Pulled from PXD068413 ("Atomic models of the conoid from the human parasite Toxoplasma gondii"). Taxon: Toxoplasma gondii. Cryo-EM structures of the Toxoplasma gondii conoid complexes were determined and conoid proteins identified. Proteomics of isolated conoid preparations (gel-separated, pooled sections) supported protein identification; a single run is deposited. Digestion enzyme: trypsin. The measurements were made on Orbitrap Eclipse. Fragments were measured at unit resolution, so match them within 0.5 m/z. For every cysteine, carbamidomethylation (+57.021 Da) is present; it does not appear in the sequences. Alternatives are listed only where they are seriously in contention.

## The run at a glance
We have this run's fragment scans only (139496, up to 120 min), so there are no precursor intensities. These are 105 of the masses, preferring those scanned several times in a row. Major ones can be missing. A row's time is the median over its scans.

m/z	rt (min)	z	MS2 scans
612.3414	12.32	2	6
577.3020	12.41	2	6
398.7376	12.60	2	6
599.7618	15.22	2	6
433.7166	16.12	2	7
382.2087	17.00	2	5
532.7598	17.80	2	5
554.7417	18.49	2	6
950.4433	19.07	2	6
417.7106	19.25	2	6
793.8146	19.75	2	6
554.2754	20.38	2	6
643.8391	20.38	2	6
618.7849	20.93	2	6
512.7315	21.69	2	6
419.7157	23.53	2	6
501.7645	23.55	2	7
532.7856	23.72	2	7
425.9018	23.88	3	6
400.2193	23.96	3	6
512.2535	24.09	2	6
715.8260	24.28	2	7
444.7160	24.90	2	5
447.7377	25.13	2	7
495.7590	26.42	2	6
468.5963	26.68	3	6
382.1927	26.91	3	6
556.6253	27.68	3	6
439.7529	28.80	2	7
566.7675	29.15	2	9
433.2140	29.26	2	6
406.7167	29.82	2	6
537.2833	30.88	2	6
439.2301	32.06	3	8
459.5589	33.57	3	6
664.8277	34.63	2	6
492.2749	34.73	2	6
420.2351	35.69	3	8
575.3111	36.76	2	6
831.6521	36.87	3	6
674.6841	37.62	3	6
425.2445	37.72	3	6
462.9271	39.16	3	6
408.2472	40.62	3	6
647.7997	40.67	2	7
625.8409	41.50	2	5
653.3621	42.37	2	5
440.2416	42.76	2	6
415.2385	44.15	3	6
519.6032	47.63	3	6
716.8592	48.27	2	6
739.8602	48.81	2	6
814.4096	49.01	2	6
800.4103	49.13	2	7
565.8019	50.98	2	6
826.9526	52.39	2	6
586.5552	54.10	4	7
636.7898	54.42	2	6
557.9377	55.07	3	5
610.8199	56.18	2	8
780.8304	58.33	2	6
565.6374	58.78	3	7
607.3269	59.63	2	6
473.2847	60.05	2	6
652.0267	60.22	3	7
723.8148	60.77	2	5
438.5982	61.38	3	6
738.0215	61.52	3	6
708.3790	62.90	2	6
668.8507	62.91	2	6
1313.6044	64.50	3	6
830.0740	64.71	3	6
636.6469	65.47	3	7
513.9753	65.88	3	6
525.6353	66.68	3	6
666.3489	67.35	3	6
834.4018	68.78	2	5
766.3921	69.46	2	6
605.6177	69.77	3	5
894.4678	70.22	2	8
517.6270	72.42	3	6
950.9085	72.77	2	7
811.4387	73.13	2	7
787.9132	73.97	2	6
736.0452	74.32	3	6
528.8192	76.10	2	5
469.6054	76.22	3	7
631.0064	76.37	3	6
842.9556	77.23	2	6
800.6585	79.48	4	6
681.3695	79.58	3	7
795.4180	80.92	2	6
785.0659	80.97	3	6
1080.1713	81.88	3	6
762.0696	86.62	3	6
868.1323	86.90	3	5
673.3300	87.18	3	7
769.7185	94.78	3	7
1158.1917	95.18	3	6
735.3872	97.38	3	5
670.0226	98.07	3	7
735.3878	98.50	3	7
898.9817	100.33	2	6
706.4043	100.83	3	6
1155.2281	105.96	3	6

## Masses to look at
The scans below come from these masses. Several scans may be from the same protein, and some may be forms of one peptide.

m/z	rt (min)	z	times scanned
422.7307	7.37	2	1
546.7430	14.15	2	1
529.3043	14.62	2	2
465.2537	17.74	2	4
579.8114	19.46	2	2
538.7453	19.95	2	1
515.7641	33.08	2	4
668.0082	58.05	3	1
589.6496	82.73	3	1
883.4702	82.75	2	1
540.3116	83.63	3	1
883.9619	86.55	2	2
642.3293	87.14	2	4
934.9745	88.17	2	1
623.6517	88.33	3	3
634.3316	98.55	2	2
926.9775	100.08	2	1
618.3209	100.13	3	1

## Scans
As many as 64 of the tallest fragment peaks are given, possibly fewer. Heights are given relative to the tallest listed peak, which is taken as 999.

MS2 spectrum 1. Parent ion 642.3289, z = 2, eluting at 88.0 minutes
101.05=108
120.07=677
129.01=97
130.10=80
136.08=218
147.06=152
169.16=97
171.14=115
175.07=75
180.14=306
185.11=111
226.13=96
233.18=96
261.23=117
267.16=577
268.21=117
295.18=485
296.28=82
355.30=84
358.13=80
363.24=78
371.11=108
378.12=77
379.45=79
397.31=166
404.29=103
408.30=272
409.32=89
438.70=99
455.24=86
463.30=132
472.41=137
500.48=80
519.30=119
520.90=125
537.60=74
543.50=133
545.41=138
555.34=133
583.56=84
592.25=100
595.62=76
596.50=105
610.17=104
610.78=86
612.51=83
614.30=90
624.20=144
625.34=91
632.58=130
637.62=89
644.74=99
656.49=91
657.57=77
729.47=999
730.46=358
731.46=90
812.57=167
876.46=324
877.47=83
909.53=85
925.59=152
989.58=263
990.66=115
Annotation: y1 (147.06), y3 (404.29), y4 (519.30), y6 (729.47), y7 (876.46), y8 (989.58), b2 (295.18), b3 (408.30), b4 (555.34), a2 (267.16), b3 isotope (409.32), y6 isotope (730.46), y7 isotope (877.47), y8 isotope (990.66)
Candidates:
- FFLM(ox)PIDAWK [0.99]

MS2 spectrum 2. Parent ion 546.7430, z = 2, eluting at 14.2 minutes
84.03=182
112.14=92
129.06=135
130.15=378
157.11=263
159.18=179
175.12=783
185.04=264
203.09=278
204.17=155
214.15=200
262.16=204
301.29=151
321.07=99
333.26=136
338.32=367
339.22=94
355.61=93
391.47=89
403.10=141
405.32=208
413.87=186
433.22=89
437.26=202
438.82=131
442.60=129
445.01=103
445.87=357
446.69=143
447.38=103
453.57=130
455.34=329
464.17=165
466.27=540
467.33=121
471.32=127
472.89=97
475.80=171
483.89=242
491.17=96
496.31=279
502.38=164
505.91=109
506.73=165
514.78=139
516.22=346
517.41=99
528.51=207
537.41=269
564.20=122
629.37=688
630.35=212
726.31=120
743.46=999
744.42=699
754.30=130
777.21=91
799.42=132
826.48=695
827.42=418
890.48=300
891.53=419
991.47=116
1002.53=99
Annotation: y2 (338.32), y3 (466.27), y4 (629.37), y5 (743.46), y6 (890.48), y6^2+ (445.87), y7 (991.47), y7^2+ (496.31), b2 (203.09), b4 (464.17), y1-H2O (157.11), b2-H2O (185.04), y1 or a2 (175.12), y3 isotope (467.33), y4 isotope (630.35)
Candidates:
- TTM(ox)NYQYR [0.99]

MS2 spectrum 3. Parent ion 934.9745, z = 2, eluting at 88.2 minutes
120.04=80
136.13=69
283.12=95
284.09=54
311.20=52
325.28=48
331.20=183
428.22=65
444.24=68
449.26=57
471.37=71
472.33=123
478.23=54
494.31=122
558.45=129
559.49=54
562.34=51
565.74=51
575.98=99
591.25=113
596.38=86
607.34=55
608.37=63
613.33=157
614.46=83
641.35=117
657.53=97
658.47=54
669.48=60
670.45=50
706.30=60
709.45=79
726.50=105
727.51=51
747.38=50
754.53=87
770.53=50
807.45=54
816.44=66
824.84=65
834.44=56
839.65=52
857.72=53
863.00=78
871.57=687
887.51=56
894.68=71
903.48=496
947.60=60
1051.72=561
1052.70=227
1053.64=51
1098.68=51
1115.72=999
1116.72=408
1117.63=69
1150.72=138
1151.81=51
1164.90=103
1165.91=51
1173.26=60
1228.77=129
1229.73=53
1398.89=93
Annotation: y4 (472.33), y8 (947.60), y10 (1115.72), y10^2+ (558.45), y11 (1228.77), y13 (1398.89), b2 (311.20), b3 (471.37), b5 (641.35), b6 (754.53), y6-H2O (669.48), y7-H2O (816.44), y10-NH3 (1098.68), a2 (283.12), a5 (613.33), a6 (726.50), immonium Y (136.13), y10 isotope (1116.72), y11 isotope (1229.73)
Candidates:
- FYCGLLPALM(ox)QSPLSR [0.99]

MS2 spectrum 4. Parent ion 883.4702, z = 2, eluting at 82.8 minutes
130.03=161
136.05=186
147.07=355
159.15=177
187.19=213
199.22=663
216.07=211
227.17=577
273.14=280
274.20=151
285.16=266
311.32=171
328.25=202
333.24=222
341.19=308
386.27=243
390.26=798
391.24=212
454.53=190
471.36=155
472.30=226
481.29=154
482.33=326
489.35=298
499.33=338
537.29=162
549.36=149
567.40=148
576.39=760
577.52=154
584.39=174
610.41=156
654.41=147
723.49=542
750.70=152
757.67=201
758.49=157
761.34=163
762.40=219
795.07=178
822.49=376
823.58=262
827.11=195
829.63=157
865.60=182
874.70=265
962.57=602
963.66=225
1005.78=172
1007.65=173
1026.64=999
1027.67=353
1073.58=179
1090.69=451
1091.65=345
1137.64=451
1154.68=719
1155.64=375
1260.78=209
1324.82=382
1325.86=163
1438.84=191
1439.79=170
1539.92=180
Annotation: y1 (147.07), y2 (333.24), y3 (390.26), y4 (489.35), y5 (576.39), y6 (723.49), y7 (822.49), y9 (1026.64), y10 (1154.68), y12 (1324.82), y13 (1438.84), y14 (1539.92), y15^2+ (827.11), b2 (227.17), b3 (328.25), b5 (499.33), y4-NH3 (472.30), y10-NH3 (1137.64), b5-H2O (481.29), b5-NH3 (482.33), b12-NH3 (1260.78), a2 (199.22), a6 (584.39), a5 or y4-H2O (471.36), prec-H2O^2+ (874.70), immonium W (159.15), y3 isotope (391.24), y5 isotope (577.52), y9 isotope (1027.67), y10 isotope (1155.64), y12 isotope (1325.86), y13 isotope (1439.79)
Candidates:
- ILTNGLQGM(ox)VFSVGWK [0.99]

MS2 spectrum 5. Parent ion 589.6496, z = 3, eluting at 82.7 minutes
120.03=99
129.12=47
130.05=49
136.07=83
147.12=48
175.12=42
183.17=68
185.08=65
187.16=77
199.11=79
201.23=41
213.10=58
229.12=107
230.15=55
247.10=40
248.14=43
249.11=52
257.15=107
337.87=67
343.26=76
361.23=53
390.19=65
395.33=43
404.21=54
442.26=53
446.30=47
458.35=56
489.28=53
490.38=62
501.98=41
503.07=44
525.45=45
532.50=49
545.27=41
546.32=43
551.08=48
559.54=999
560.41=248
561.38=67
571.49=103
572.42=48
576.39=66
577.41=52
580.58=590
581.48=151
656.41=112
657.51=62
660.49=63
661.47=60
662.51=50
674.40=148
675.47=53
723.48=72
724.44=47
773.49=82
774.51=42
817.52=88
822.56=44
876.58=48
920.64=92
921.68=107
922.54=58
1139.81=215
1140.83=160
Annotation: y1 (147.12), y3 (390.19), y4 (489.28), y5 (576.39), y7 (822.56), b4 (442.26), y1-H2O (129.12), y1-NH3 (130.05), a2 (199.11), immonium F (120.03)
Candidates:
- ILTNGLQGM(ox)VFSVGWK selected as M+1 [0.98]

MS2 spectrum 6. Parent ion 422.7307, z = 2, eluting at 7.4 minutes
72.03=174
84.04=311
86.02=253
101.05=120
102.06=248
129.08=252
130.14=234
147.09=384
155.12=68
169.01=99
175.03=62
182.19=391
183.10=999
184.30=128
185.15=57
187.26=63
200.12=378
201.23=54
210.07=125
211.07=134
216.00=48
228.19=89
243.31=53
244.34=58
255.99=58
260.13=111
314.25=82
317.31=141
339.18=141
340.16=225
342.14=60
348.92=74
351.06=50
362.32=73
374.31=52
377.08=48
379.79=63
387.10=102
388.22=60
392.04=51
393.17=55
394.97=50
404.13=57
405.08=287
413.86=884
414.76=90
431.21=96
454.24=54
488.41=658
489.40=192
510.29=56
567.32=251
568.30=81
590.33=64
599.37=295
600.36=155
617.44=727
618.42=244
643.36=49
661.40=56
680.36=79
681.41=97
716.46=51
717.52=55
Annotation: y1 (147.09), y2 (260.13), y3 (317.31), y4 (374.31), y5 (431.21), y6 (488.41), y7 (617.44), y8 (716.46), b2 (228.19), y2-NH3 (243.31), y7-H2O (599.37), b3-H2O (339.18), b3-NH3 (340.16), b5-NH3 (454.24), b6-H2O (510.29), b7-H2O (567.32), b8-H2O (680.36), b8-NH3 (681.41), a1 (101.05), a2 (200.12), prec-H2O^2+ (413.86), immonium V (72.03), y6 isotope (489.40), y7 isotope (618.42)
Candidates:
- QVEGGGGLK [0.99]

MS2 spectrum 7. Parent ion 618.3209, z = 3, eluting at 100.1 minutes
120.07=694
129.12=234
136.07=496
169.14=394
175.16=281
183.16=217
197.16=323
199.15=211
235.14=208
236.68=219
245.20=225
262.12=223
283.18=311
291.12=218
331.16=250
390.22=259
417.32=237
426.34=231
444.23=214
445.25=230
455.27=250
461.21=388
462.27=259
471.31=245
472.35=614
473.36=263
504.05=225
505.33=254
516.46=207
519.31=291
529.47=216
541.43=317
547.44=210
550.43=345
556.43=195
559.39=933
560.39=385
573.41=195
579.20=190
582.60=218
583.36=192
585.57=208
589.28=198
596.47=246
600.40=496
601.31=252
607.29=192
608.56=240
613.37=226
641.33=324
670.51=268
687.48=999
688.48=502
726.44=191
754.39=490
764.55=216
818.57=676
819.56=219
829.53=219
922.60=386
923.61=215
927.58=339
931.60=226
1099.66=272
Compared with scan 3, the neutral mass is about 15.99 Da lighter. Recurring here: that scan's b3, b5, b6 and y4. Shifted by that mass, divided by the ion's charge: scan 3's y8 to 931.60, y10 to 1099.66, y10^2+ to 550.43.
Annotation: y1 (175.16), y2 (262.12), y4 (472.35), y5 (559.39), y6 (687.48), y7 (818.57), y8 (931.60), y10 (1099.66), y10^2+ (550.43), b3 (471.31), b5 (641.33), b6 (754.39), b8 (922.60), y2-NH3 (245.20), a2 (283.18), a5 (613.37), a6 (726.44), immonium F (120.07), immonium Y (136.07), y4 isotope (473.36), y5 isotope (560.39), y6 isotope (688.48), y7 isotope (819.56), b8 isotope (923.61)
Candidates:
- FYCGLLPALMQSPLSR [0.99]

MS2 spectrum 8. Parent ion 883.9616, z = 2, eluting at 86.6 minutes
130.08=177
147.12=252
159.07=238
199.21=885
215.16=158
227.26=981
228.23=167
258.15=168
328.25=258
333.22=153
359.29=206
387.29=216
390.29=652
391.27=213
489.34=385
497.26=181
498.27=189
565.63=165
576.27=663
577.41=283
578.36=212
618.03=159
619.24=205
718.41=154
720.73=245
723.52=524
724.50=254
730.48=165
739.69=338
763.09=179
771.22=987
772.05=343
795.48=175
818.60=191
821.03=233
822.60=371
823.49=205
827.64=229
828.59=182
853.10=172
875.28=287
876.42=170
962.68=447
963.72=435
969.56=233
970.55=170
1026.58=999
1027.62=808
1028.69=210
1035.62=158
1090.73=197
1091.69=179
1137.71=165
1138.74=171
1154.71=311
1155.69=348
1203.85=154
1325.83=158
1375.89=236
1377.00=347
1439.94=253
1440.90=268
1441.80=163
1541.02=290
Relative to scan 4, this peptide measures about 0.98 Da heavier. Recurring here: scan 4's y2, y3, y4, y5, y6, y7, y9 and y10.
Annotation: y1 (147.12), y2 (333.22), y3 (390.29), y4 (489.34), y5 (576.27), y6 (723.52), y7 (822.60), y8 (969.56), y9 (1026.58), y10 (1154.71), y13 (1439.94), y13^2+ (720.73), y14 (1541.02), y14^2+ (771.22), y15^2+ (827.64), b2 (227.26), b3 (328.25), y1-NH3 (130.08), y10-NH3 (1137.71), a2 (199.21), prec-H2O^2+ (875.28), immonium W (159.07), y3 isotope (391.27), y5 isotope (577.41), y7 isotope (823.49), y8 isotope (970.55), y9 isotope (1027.62), y13 isotope (1440.90)
Candidates:
- ILTN(deam)GLQGM(ox)VFSVGWK [0.90]
- ILTNGLQ(deam)GM(ox)VFSVGWK [0.05]

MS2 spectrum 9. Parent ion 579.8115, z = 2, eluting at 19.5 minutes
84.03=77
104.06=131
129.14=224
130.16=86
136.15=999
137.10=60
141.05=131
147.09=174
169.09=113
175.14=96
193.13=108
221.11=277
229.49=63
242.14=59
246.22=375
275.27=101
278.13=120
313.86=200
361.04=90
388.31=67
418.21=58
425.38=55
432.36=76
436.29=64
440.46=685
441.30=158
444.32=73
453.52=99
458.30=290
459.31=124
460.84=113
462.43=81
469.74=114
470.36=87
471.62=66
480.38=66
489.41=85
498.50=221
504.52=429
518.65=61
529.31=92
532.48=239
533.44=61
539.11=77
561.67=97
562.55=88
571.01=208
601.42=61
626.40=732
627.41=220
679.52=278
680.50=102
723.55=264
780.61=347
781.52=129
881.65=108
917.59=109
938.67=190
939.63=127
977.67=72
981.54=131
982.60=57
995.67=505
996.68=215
Annotation: y1 (147.09), y2 (275.27), y3 (388.31), y5 (532.48), y6 (679.52), y7 (780.61), y8 (881.65), y9 (938.67), y10 (995.67), y10^2+ (498.50), b2 (221.11), b3 (278.13), b5 (480.38), y1-H2O (129.14), y8-H2O^2+ (432.36), y10-H2O (977.67), a2 (193.13), prec-H2O^2+ (571.01), y5 isotope (533.44), y6 isotope (680.50), y7 isotope (781.52), y9 isotope (939.63), y10 isotope (996.68)
Candidates:
- YGGTTFGSIKK [0.99]

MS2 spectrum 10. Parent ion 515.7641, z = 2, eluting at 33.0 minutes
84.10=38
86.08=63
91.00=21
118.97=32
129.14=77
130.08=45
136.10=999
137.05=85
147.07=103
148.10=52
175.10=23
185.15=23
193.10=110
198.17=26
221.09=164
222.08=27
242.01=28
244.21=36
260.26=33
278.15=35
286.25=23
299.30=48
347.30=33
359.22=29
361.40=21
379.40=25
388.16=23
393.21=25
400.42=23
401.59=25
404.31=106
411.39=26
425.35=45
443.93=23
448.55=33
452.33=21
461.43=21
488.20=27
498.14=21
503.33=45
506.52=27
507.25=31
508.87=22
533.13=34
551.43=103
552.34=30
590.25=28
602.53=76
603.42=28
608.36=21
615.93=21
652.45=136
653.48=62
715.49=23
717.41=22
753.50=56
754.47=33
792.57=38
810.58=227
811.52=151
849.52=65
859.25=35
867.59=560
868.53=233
Against scan 9, this peptide measures about 128.09 Da lighter. Shared peaks include that scan's b2, b3 and y1. Moved by the same mass: scan 9's y5 to 404.31 (y4 here), y6 to 551.43 (y5 here), y7 to 652.45 (y6 here), y8 to 753.50 (y7 here), y9 to 810.58 (y8 here).
Annotation: y1 (147.07), y3 (347.30), y4 (404.31), y5 (551.43), y6 (652.45), y7 (753.50), y8 (810.58), y9 (867.59), b2 (221.09), b3 (278.15), y1-H2O (129.14), y8-H2O (792.57), y9-H2O (849.52), a2 (193.10), a5 (452.33), immonium L/I (86.08), y5 isotope (552.34), y6 isotope (653.48), y7 isotope (754.47), y8 isotope (811.52), y9 isotope (868.53)
Candidates:
- YGGTTFGSIK [0.99]

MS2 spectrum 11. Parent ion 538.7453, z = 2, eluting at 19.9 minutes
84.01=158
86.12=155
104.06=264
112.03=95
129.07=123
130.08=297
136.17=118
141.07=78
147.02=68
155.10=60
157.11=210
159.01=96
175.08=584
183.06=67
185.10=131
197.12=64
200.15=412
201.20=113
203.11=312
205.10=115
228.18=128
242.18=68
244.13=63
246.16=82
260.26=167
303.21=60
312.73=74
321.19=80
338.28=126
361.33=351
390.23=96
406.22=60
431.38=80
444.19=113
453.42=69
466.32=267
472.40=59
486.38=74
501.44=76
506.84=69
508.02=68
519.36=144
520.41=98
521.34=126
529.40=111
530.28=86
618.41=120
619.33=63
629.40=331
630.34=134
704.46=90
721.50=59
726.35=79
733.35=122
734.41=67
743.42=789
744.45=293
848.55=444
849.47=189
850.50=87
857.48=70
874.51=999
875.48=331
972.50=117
Compared with scan 2, this peptide measures about 16.00 Da lighter. Shared peaks include scan 2's b2, y2, y3, y4 and y5. Moved by the same mass: scan 2's y6 to 874.51.
Annotation: y2 (338.28), y3 (466.32), y4 (629.40), y5 (743.42), y6 (874.51), b2 (203.11), y1-H2O (157.11), y2-NH3 (321.19), y5-NH3 (726.35), y6-NH3 (857.48), b2-H2O (185.10), b6-H2O (721.50), a2 or y1 (175.08), immonium M (104.06), immonium Y (136.17), y4 isotope (630.34), y5 isotope (744.45), y6 isotope (875.48)
Candidates:
- TTMNYQYR [0.99]

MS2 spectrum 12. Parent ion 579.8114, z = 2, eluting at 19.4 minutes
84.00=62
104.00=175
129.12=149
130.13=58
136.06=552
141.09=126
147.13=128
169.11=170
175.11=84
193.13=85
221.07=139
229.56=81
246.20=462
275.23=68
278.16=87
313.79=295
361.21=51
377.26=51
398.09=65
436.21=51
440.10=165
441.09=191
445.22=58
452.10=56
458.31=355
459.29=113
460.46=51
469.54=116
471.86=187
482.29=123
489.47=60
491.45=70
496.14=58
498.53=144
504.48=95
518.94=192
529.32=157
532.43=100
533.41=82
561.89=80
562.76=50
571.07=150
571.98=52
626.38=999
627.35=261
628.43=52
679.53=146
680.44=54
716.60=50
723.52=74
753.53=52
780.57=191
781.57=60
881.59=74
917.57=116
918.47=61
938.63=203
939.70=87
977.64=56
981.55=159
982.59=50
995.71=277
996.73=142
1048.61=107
Same precursor as scan 9 and at about the same time. Shared peaks include scan 9's y2, y5, y6, y7, y8, y9, y10 and y10^2+.
Annotation: y1 (147.13), y2 (275.23), y5 (532.43), y6 (679.53), y7 (780.57), y8 (881.59), y9 (938.63), y10 (995.71), y10^2+ (498.53), b2 (221.07), b3 (278.16), y1-H2O (129.12), y4-NH3 (458.31), y10-H2O (977.64), y10-H2O^2+ (489.47), b4-H2O (361.21), b8-H2O (753.53), a2 (193.13), prec-H2O^2+ (571.07), y4-NH3 isotope (459.29), y6 isotope (680.44), y7 isotope (781.57), y9 isotope (939.70), y10 isotope (996.73)
Candidates:
- YGGTTFGSIKK [0.99]

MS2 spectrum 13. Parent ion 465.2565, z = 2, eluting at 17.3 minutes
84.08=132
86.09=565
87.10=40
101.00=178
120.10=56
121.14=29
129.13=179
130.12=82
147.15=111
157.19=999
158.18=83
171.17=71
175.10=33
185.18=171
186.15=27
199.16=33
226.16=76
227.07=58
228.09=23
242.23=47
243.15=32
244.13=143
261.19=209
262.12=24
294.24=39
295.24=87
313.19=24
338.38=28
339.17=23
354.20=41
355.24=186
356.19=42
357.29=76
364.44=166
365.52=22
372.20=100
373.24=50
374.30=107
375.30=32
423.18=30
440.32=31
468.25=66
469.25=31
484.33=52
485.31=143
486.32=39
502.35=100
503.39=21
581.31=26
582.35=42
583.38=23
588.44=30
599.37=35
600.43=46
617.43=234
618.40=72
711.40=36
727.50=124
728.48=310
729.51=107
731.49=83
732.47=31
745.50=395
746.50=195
Annotation: y1 (147.15), y2 (261.19), y3 (374.30), y4 (502.35), y5 (617.43), y6 (745.50), b2 (185.18), b3 (313.19), y1-H2O (129.13), y2-NH3 (244.13), y3-NH3 (357.29), y4-H2O (484.33), y4-NH3 (485.31), y5-H2O (599.37), y5-NH3 (600.43), y6-H2O (727.50), b3-H2O (295.24), a2 (157.19), immonium L/I (86.09), y3 isotope (375.30), y4-NH3 isotope (486.32), y4 isotope (503.39), y5 isotope (618.40), y6 isotope (746.50)
Candidates:
- AIQDQLNK [0.99]

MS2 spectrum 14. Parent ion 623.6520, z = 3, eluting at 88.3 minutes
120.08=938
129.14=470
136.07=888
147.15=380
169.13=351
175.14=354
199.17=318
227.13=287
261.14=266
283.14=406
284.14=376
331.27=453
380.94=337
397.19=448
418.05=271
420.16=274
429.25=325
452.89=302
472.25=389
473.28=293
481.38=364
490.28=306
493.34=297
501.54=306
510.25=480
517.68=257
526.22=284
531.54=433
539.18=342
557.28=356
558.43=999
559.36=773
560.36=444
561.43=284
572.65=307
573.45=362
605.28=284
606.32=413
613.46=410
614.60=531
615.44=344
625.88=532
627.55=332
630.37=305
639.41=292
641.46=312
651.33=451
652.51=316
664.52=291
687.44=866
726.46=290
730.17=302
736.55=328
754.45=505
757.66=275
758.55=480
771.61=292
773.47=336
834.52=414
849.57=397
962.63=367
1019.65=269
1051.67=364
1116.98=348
Same neutral mass as scan 3, in a different charge state and at about the same time. Shared peaks include scan 3's b6, y4 and y10^2+.
Annotation: y1 (175.14), y4 (472.25), y5 (559.36), y6 (687.44), y7 (834.52), y7^2+ (418.05), y10^2+ (558.43), b6 (754.45), a2 (283.14), a6 (726.46), b4-H2O or y9^2+ (510.25), immonium F (120.08), immonium Y (136.07)
Candidates:
- FYCGLLPALM(ox)QSPLSR [0.99]

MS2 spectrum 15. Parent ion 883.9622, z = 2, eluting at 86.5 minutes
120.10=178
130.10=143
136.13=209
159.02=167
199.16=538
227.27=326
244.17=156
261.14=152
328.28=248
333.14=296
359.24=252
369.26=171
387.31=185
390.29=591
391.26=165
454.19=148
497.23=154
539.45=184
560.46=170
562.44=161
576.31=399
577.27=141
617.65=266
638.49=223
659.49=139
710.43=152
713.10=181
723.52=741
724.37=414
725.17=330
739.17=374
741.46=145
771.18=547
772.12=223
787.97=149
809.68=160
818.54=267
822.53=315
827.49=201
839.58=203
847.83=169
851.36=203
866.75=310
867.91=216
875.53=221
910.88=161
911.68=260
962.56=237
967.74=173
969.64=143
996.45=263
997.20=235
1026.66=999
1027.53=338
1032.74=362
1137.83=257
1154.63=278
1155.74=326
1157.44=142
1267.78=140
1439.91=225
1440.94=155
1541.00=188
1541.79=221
Same precursor as scan 8 and at about the same time. The peaks in common include that scan's y6, y7, y8, y9, y10, y13, y14^2+ and y15^2+.
Annotation: y2 (333.14), y3 (390.29), y5 (576.31), y6 (723.52), y7 (822.53), y8 (969.64), y9 (1026.66), y10 (1154.63), y11 (1267.78), y13 (1439.91), y14^2+ (771.18), y15^2+ (827.49), b2 (227.27), b3 (328.28), b7 (741.46), y1-NH3 (130.10), a2 (199.16), immonium F (120.10), immonium W (159.02), y3 isotope (391.26), y5 isotope (577.27), y6 isotope (724.37), y9 isotope (1027.53), y13 isotope (1440.94)
Candidates:
- ILTN(deam)GLQGM(ox)VFSVGWK [0.98]

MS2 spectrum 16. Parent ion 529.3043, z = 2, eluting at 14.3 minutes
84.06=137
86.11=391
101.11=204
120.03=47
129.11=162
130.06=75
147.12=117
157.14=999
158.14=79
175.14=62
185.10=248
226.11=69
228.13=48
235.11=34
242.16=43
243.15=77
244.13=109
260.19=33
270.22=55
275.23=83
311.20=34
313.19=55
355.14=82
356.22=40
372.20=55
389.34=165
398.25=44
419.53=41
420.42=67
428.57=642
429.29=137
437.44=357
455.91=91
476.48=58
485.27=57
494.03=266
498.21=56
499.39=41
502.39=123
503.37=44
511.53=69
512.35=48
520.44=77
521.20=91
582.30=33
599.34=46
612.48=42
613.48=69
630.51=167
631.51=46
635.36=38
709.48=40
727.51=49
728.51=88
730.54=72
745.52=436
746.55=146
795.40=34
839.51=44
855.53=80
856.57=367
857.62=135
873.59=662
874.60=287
Against scan 13, this peptide measures about 128.10 Da heavier. The peaks in common include that scan's b2, b3 and y1. Moved by the same mass: that scan's y2 to 389.34 (y3 here), y3 to 502.39 (y4 here), y4 to 630.51 (y5 here), y5 to 745.52 (y6 here), y6 to 873.59 (y7 here).
Annotation: y1 (147.12), y2 (275.23), y3 (389.34), y4 (502.39), y5 (630.51), y6 (745.52), y7 (873.59), y7^2+ (437.44), y8^2+ (494.03), b2 (185.10), b3 (313.19), y1-H2O (129.11), y5-H2O (612.48), y5-NH3 (613.48), y6-H2O (727.51), y6-NH3 (728.51), y7-H2O (855.53), y7-NH3 (856.57), y7-H2O^2+ (428.57), a2 (157.14), prec-H2O^2+ (520.44), prec-NH3^2+ (521.20), immonium L/I (86.11), y4 isotope (503.37), y5 isotope (631.51), y6 isotope (746.55), y7-NH3 isotope (857.62), y7 isotope (874.60)
Candidates:
- AIQDQLNKK [0.99]

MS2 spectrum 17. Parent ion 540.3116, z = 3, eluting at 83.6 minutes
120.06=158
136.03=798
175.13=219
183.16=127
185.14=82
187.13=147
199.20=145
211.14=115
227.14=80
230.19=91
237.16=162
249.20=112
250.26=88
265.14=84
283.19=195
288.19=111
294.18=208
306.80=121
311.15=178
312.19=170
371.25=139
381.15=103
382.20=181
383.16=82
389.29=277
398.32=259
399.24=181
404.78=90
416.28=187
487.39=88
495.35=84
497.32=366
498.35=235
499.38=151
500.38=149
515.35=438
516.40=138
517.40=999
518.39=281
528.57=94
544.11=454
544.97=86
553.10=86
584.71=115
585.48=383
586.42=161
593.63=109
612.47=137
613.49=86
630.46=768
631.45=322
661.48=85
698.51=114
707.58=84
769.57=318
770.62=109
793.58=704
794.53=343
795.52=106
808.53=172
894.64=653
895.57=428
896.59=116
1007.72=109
Annotation: y1 (175.13), y2 (288.19), y3 (389.29), y4 (517.40), y5 (630.46), y6 (793.58), y7 (894.64), y8 (1007.72), y9^2+ (553.10), b2 (230.19), b4 (416.28), b5 (515.35), b5-H2O (497.32), b8-H2O (808.53), b8-H2O^2+ (404.78), a5 (487.39), b9^2+ or y8-H2O^2+ (495.35), b6 or y5-H2O (612.47), immonium Y (136.03), b5 isotope (516.40), y4 isotope (518.39), y5 isotope (631.45), y6 isotope (794.53), y7 isotope (895.57)
Candidates:
- QTSVVPLTYLQTLR [0.98]

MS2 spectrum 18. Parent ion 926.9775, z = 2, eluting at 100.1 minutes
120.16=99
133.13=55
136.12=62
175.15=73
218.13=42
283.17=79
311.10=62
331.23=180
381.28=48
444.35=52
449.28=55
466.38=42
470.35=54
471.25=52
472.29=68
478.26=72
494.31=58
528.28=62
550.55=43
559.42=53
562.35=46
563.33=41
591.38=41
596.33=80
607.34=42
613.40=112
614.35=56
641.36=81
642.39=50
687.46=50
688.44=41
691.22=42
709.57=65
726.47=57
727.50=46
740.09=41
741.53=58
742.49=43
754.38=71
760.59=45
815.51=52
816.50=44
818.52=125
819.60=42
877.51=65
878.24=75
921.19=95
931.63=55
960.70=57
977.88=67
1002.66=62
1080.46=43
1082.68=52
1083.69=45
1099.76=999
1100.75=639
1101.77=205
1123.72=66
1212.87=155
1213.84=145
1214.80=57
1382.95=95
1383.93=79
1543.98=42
Same neutral mass as scan 7, at another charge and at about the same time. Recurring here: that scan's y1, y4, y5, y6, y7, y8, y10 and y10^2+.
Annotation: y1 (175.15), y4 (472.29), y5 (559.42), y6 (687.46), y7 (818.52), y8 (931.63), y8^2+ (466.38), y9 (1002.66), y10 (1099.76), y10^2+ (550.55), y11 (1212.87), y13 (1382.95), b2 (311.10), b4 (528.28), b5 (641.36), b6 (754.38), y10-NH3 (1082.68), a2 (283.17), a5 (613.40), a6 (726.47), immonium Y (136.12), y7 isotope (819.60), y10 isotope (1100.75), y11 isotope (1213.84), y13 isotope (1383.93)
Candidates:
- FYCGLLPALMQSPLSR [0.99]

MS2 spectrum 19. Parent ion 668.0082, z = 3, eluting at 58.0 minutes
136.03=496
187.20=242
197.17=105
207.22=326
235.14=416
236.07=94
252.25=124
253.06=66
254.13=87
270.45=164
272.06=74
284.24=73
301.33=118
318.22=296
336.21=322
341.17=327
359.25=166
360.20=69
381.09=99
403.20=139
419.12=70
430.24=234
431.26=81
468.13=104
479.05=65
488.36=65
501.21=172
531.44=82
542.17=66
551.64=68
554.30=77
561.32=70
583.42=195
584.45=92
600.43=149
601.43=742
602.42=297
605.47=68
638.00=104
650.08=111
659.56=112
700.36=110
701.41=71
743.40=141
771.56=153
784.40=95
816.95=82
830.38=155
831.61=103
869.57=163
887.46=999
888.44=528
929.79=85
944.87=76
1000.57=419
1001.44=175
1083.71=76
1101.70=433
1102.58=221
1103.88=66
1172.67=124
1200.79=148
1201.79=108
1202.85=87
Annotation: y6 (601.43), y6^2+ (301.33), y7 (700.36), y8 (771.56), y13 (1200.79), y21^2+ (944.87), b4 (359.25), b5 (430.24), b6 (531.44), y6-H2O (583.42), b4-H2O (341.17), b9-H2O (784.40), b5 isotope (431.26), y6-H2O isotope (584.45), y6 isotope (602.42), y13 isotope (1201.79)
Candidates:
- (ac)-ASSAATSLAPSSSAAVPATANK [0.98]

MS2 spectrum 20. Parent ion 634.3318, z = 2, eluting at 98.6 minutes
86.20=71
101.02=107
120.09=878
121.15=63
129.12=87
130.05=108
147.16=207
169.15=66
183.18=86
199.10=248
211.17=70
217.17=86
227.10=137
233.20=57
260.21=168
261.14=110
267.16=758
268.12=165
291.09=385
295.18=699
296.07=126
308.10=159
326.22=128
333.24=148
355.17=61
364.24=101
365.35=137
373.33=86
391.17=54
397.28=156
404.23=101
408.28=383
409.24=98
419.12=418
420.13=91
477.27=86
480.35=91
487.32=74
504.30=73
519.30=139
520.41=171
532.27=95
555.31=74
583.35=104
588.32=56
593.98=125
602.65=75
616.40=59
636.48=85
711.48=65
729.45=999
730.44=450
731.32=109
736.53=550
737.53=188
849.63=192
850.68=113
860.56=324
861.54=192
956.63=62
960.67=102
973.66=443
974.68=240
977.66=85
Relative to scan 1, this peptide measures about 15.99 Da lighter. Shared peaks include that scan's b2, b3, y1, y3, y4 and y6. Shifted by that mass: that scan's y7 to 860.56, y8 to 973.66.
Annotation: y1 (147.16), y2 (333.24), y3 (404.23), y4 (519.30), y6 (729.45), y6^2+ (365.35), y7 (860.56), y8 (973.66), y8^2+ (487.32), b2 (295.18), b3 (408.28), b5 (636.48), y1-H2O (129.12), y6-H2O (711.48), y8-NH3 (956.63), a2 (267.16), immonium L/I (86.20), b3 isotope (409.24), y6 isotope (730.44), y7 isotope (861.54), y8 isotope (974.68)
Candidates:
- FFLMPIDAWK [0.99]

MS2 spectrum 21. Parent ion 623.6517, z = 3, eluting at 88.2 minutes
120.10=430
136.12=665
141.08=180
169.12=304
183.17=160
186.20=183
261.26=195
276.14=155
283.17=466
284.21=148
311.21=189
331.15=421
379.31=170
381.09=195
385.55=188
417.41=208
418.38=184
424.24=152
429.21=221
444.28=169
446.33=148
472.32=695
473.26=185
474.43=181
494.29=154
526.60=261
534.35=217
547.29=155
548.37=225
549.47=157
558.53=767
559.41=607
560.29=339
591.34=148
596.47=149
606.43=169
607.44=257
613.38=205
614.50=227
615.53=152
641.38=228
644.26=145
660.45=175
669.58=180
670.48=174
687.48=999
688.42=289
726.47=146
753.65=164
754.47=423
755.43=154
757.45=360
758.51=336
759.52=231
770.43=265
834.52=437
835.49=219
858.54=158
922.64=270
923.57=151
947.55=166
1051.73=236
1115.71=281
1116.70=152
Same precursor as scan 14 and at about the same time. The peaks in common include that scan's b6, y4, y5, y6, y7 and y10^2+.
Annotation: y4 (472.32), y5 (559.41), y6 (687.48), y7 (834.52), y8 (947.55), y10 (1115.71), y10^2+ (558.53), b2 (311.21), b5 (641.38), b6 (754.47), b8 (922.64), a2 (283.17), a5 (613.38), a6 (726.47), immonium F (120.10), immonium Y (136.12), y4 isotope (473.26), y6 isotope (688.42), b6 isotope (755.43), y7 isotope (835.49), b8 isotope (923.57), y10 isotope (1116.70)
Candidates:
- FYCGLLPALM(ox)QSPLSR [0.99]

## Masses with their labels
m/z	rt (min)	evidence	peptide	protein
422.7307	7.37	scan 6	QVEGGGGLK	MC family transporter, putative (A0A125YYK4)
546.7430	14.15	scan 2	TTM(ox)NYQYR	MC family transporter, putative (A0A125YYK4)
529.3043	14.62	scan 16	AIQDQLNKK	MC family transporter, putative (A0A125YYK4)
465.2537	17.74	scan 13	AIQDQLNK	MC family transporter, putative (A0A125YYK4)
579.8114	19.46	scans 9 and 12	YGGTTFGSIKK	MC family transporter, putative (A0A125YYK4)
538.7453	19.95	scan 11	TTMNYQYR	MC family transporter, putative (A0A125YYK4)
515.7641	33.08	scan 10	YGGTTFGSIK	MC family transporter, putative (A0A125YYK4)
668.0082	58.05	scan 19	(ac)-ASSAATSLAPSSSAAVPATANK	MC family transporter, putative (A0A125YYK4)
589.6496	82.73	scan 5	ILTNGLQGM(ox)VFSVGWK selected as M+1	MC family transporter, putative (A0A125YYK4)
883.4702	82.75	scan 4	ILTNGLQGM(ox)VFSVGWK	MC family transporter, putative (A0A125YYK4)
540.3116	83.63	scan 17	QTSVVPLTYLQTLR	MC family transporter, putative (A0A125YYK4)
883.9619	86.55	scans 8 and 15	ILTN(deam)GLQGM(ox)VFSVGWK	MC family transporter, putative (A0A125YYK4)
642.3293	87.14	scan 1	FFLM(ox)PIDAWK	MC family transporter, putative (A0A125YYK4)
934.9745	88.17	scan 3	FYCGLLPALM(ox)QSPLSR	MC family transporter, putative (A0A125YYK4)
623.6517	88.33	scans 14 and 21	FYCGLLPALM(ox)QSPLSR	MC family transporter, putative (A0A125YYK4)
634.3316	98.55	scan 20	FFLMPIDAWK	MC family transporter, putative (A0A125YYK4)
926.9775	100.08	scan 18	FYCGLLPALMQSPLSR	MC family transporter, putative (A0A125YYK4)
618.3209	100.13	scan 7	FYCGLLPALMQSPLSR	MC family transporter, putative (A0A125YYK4)

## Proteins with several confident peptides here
- Scans 1, 2, 3, 4, 5, 6, 7, 8, 9, 10, 11, 12, 13, 14, 15, 16, 17, 18, 19, 20 and 21: 11 peptides of MC family transporter, putative (TGME49_208790, A0A125YYK4). These scans cover residues 2-23, 65-83, 93-108, 149-158, 162-170, 252-265 and 285-309 of its 310 residues.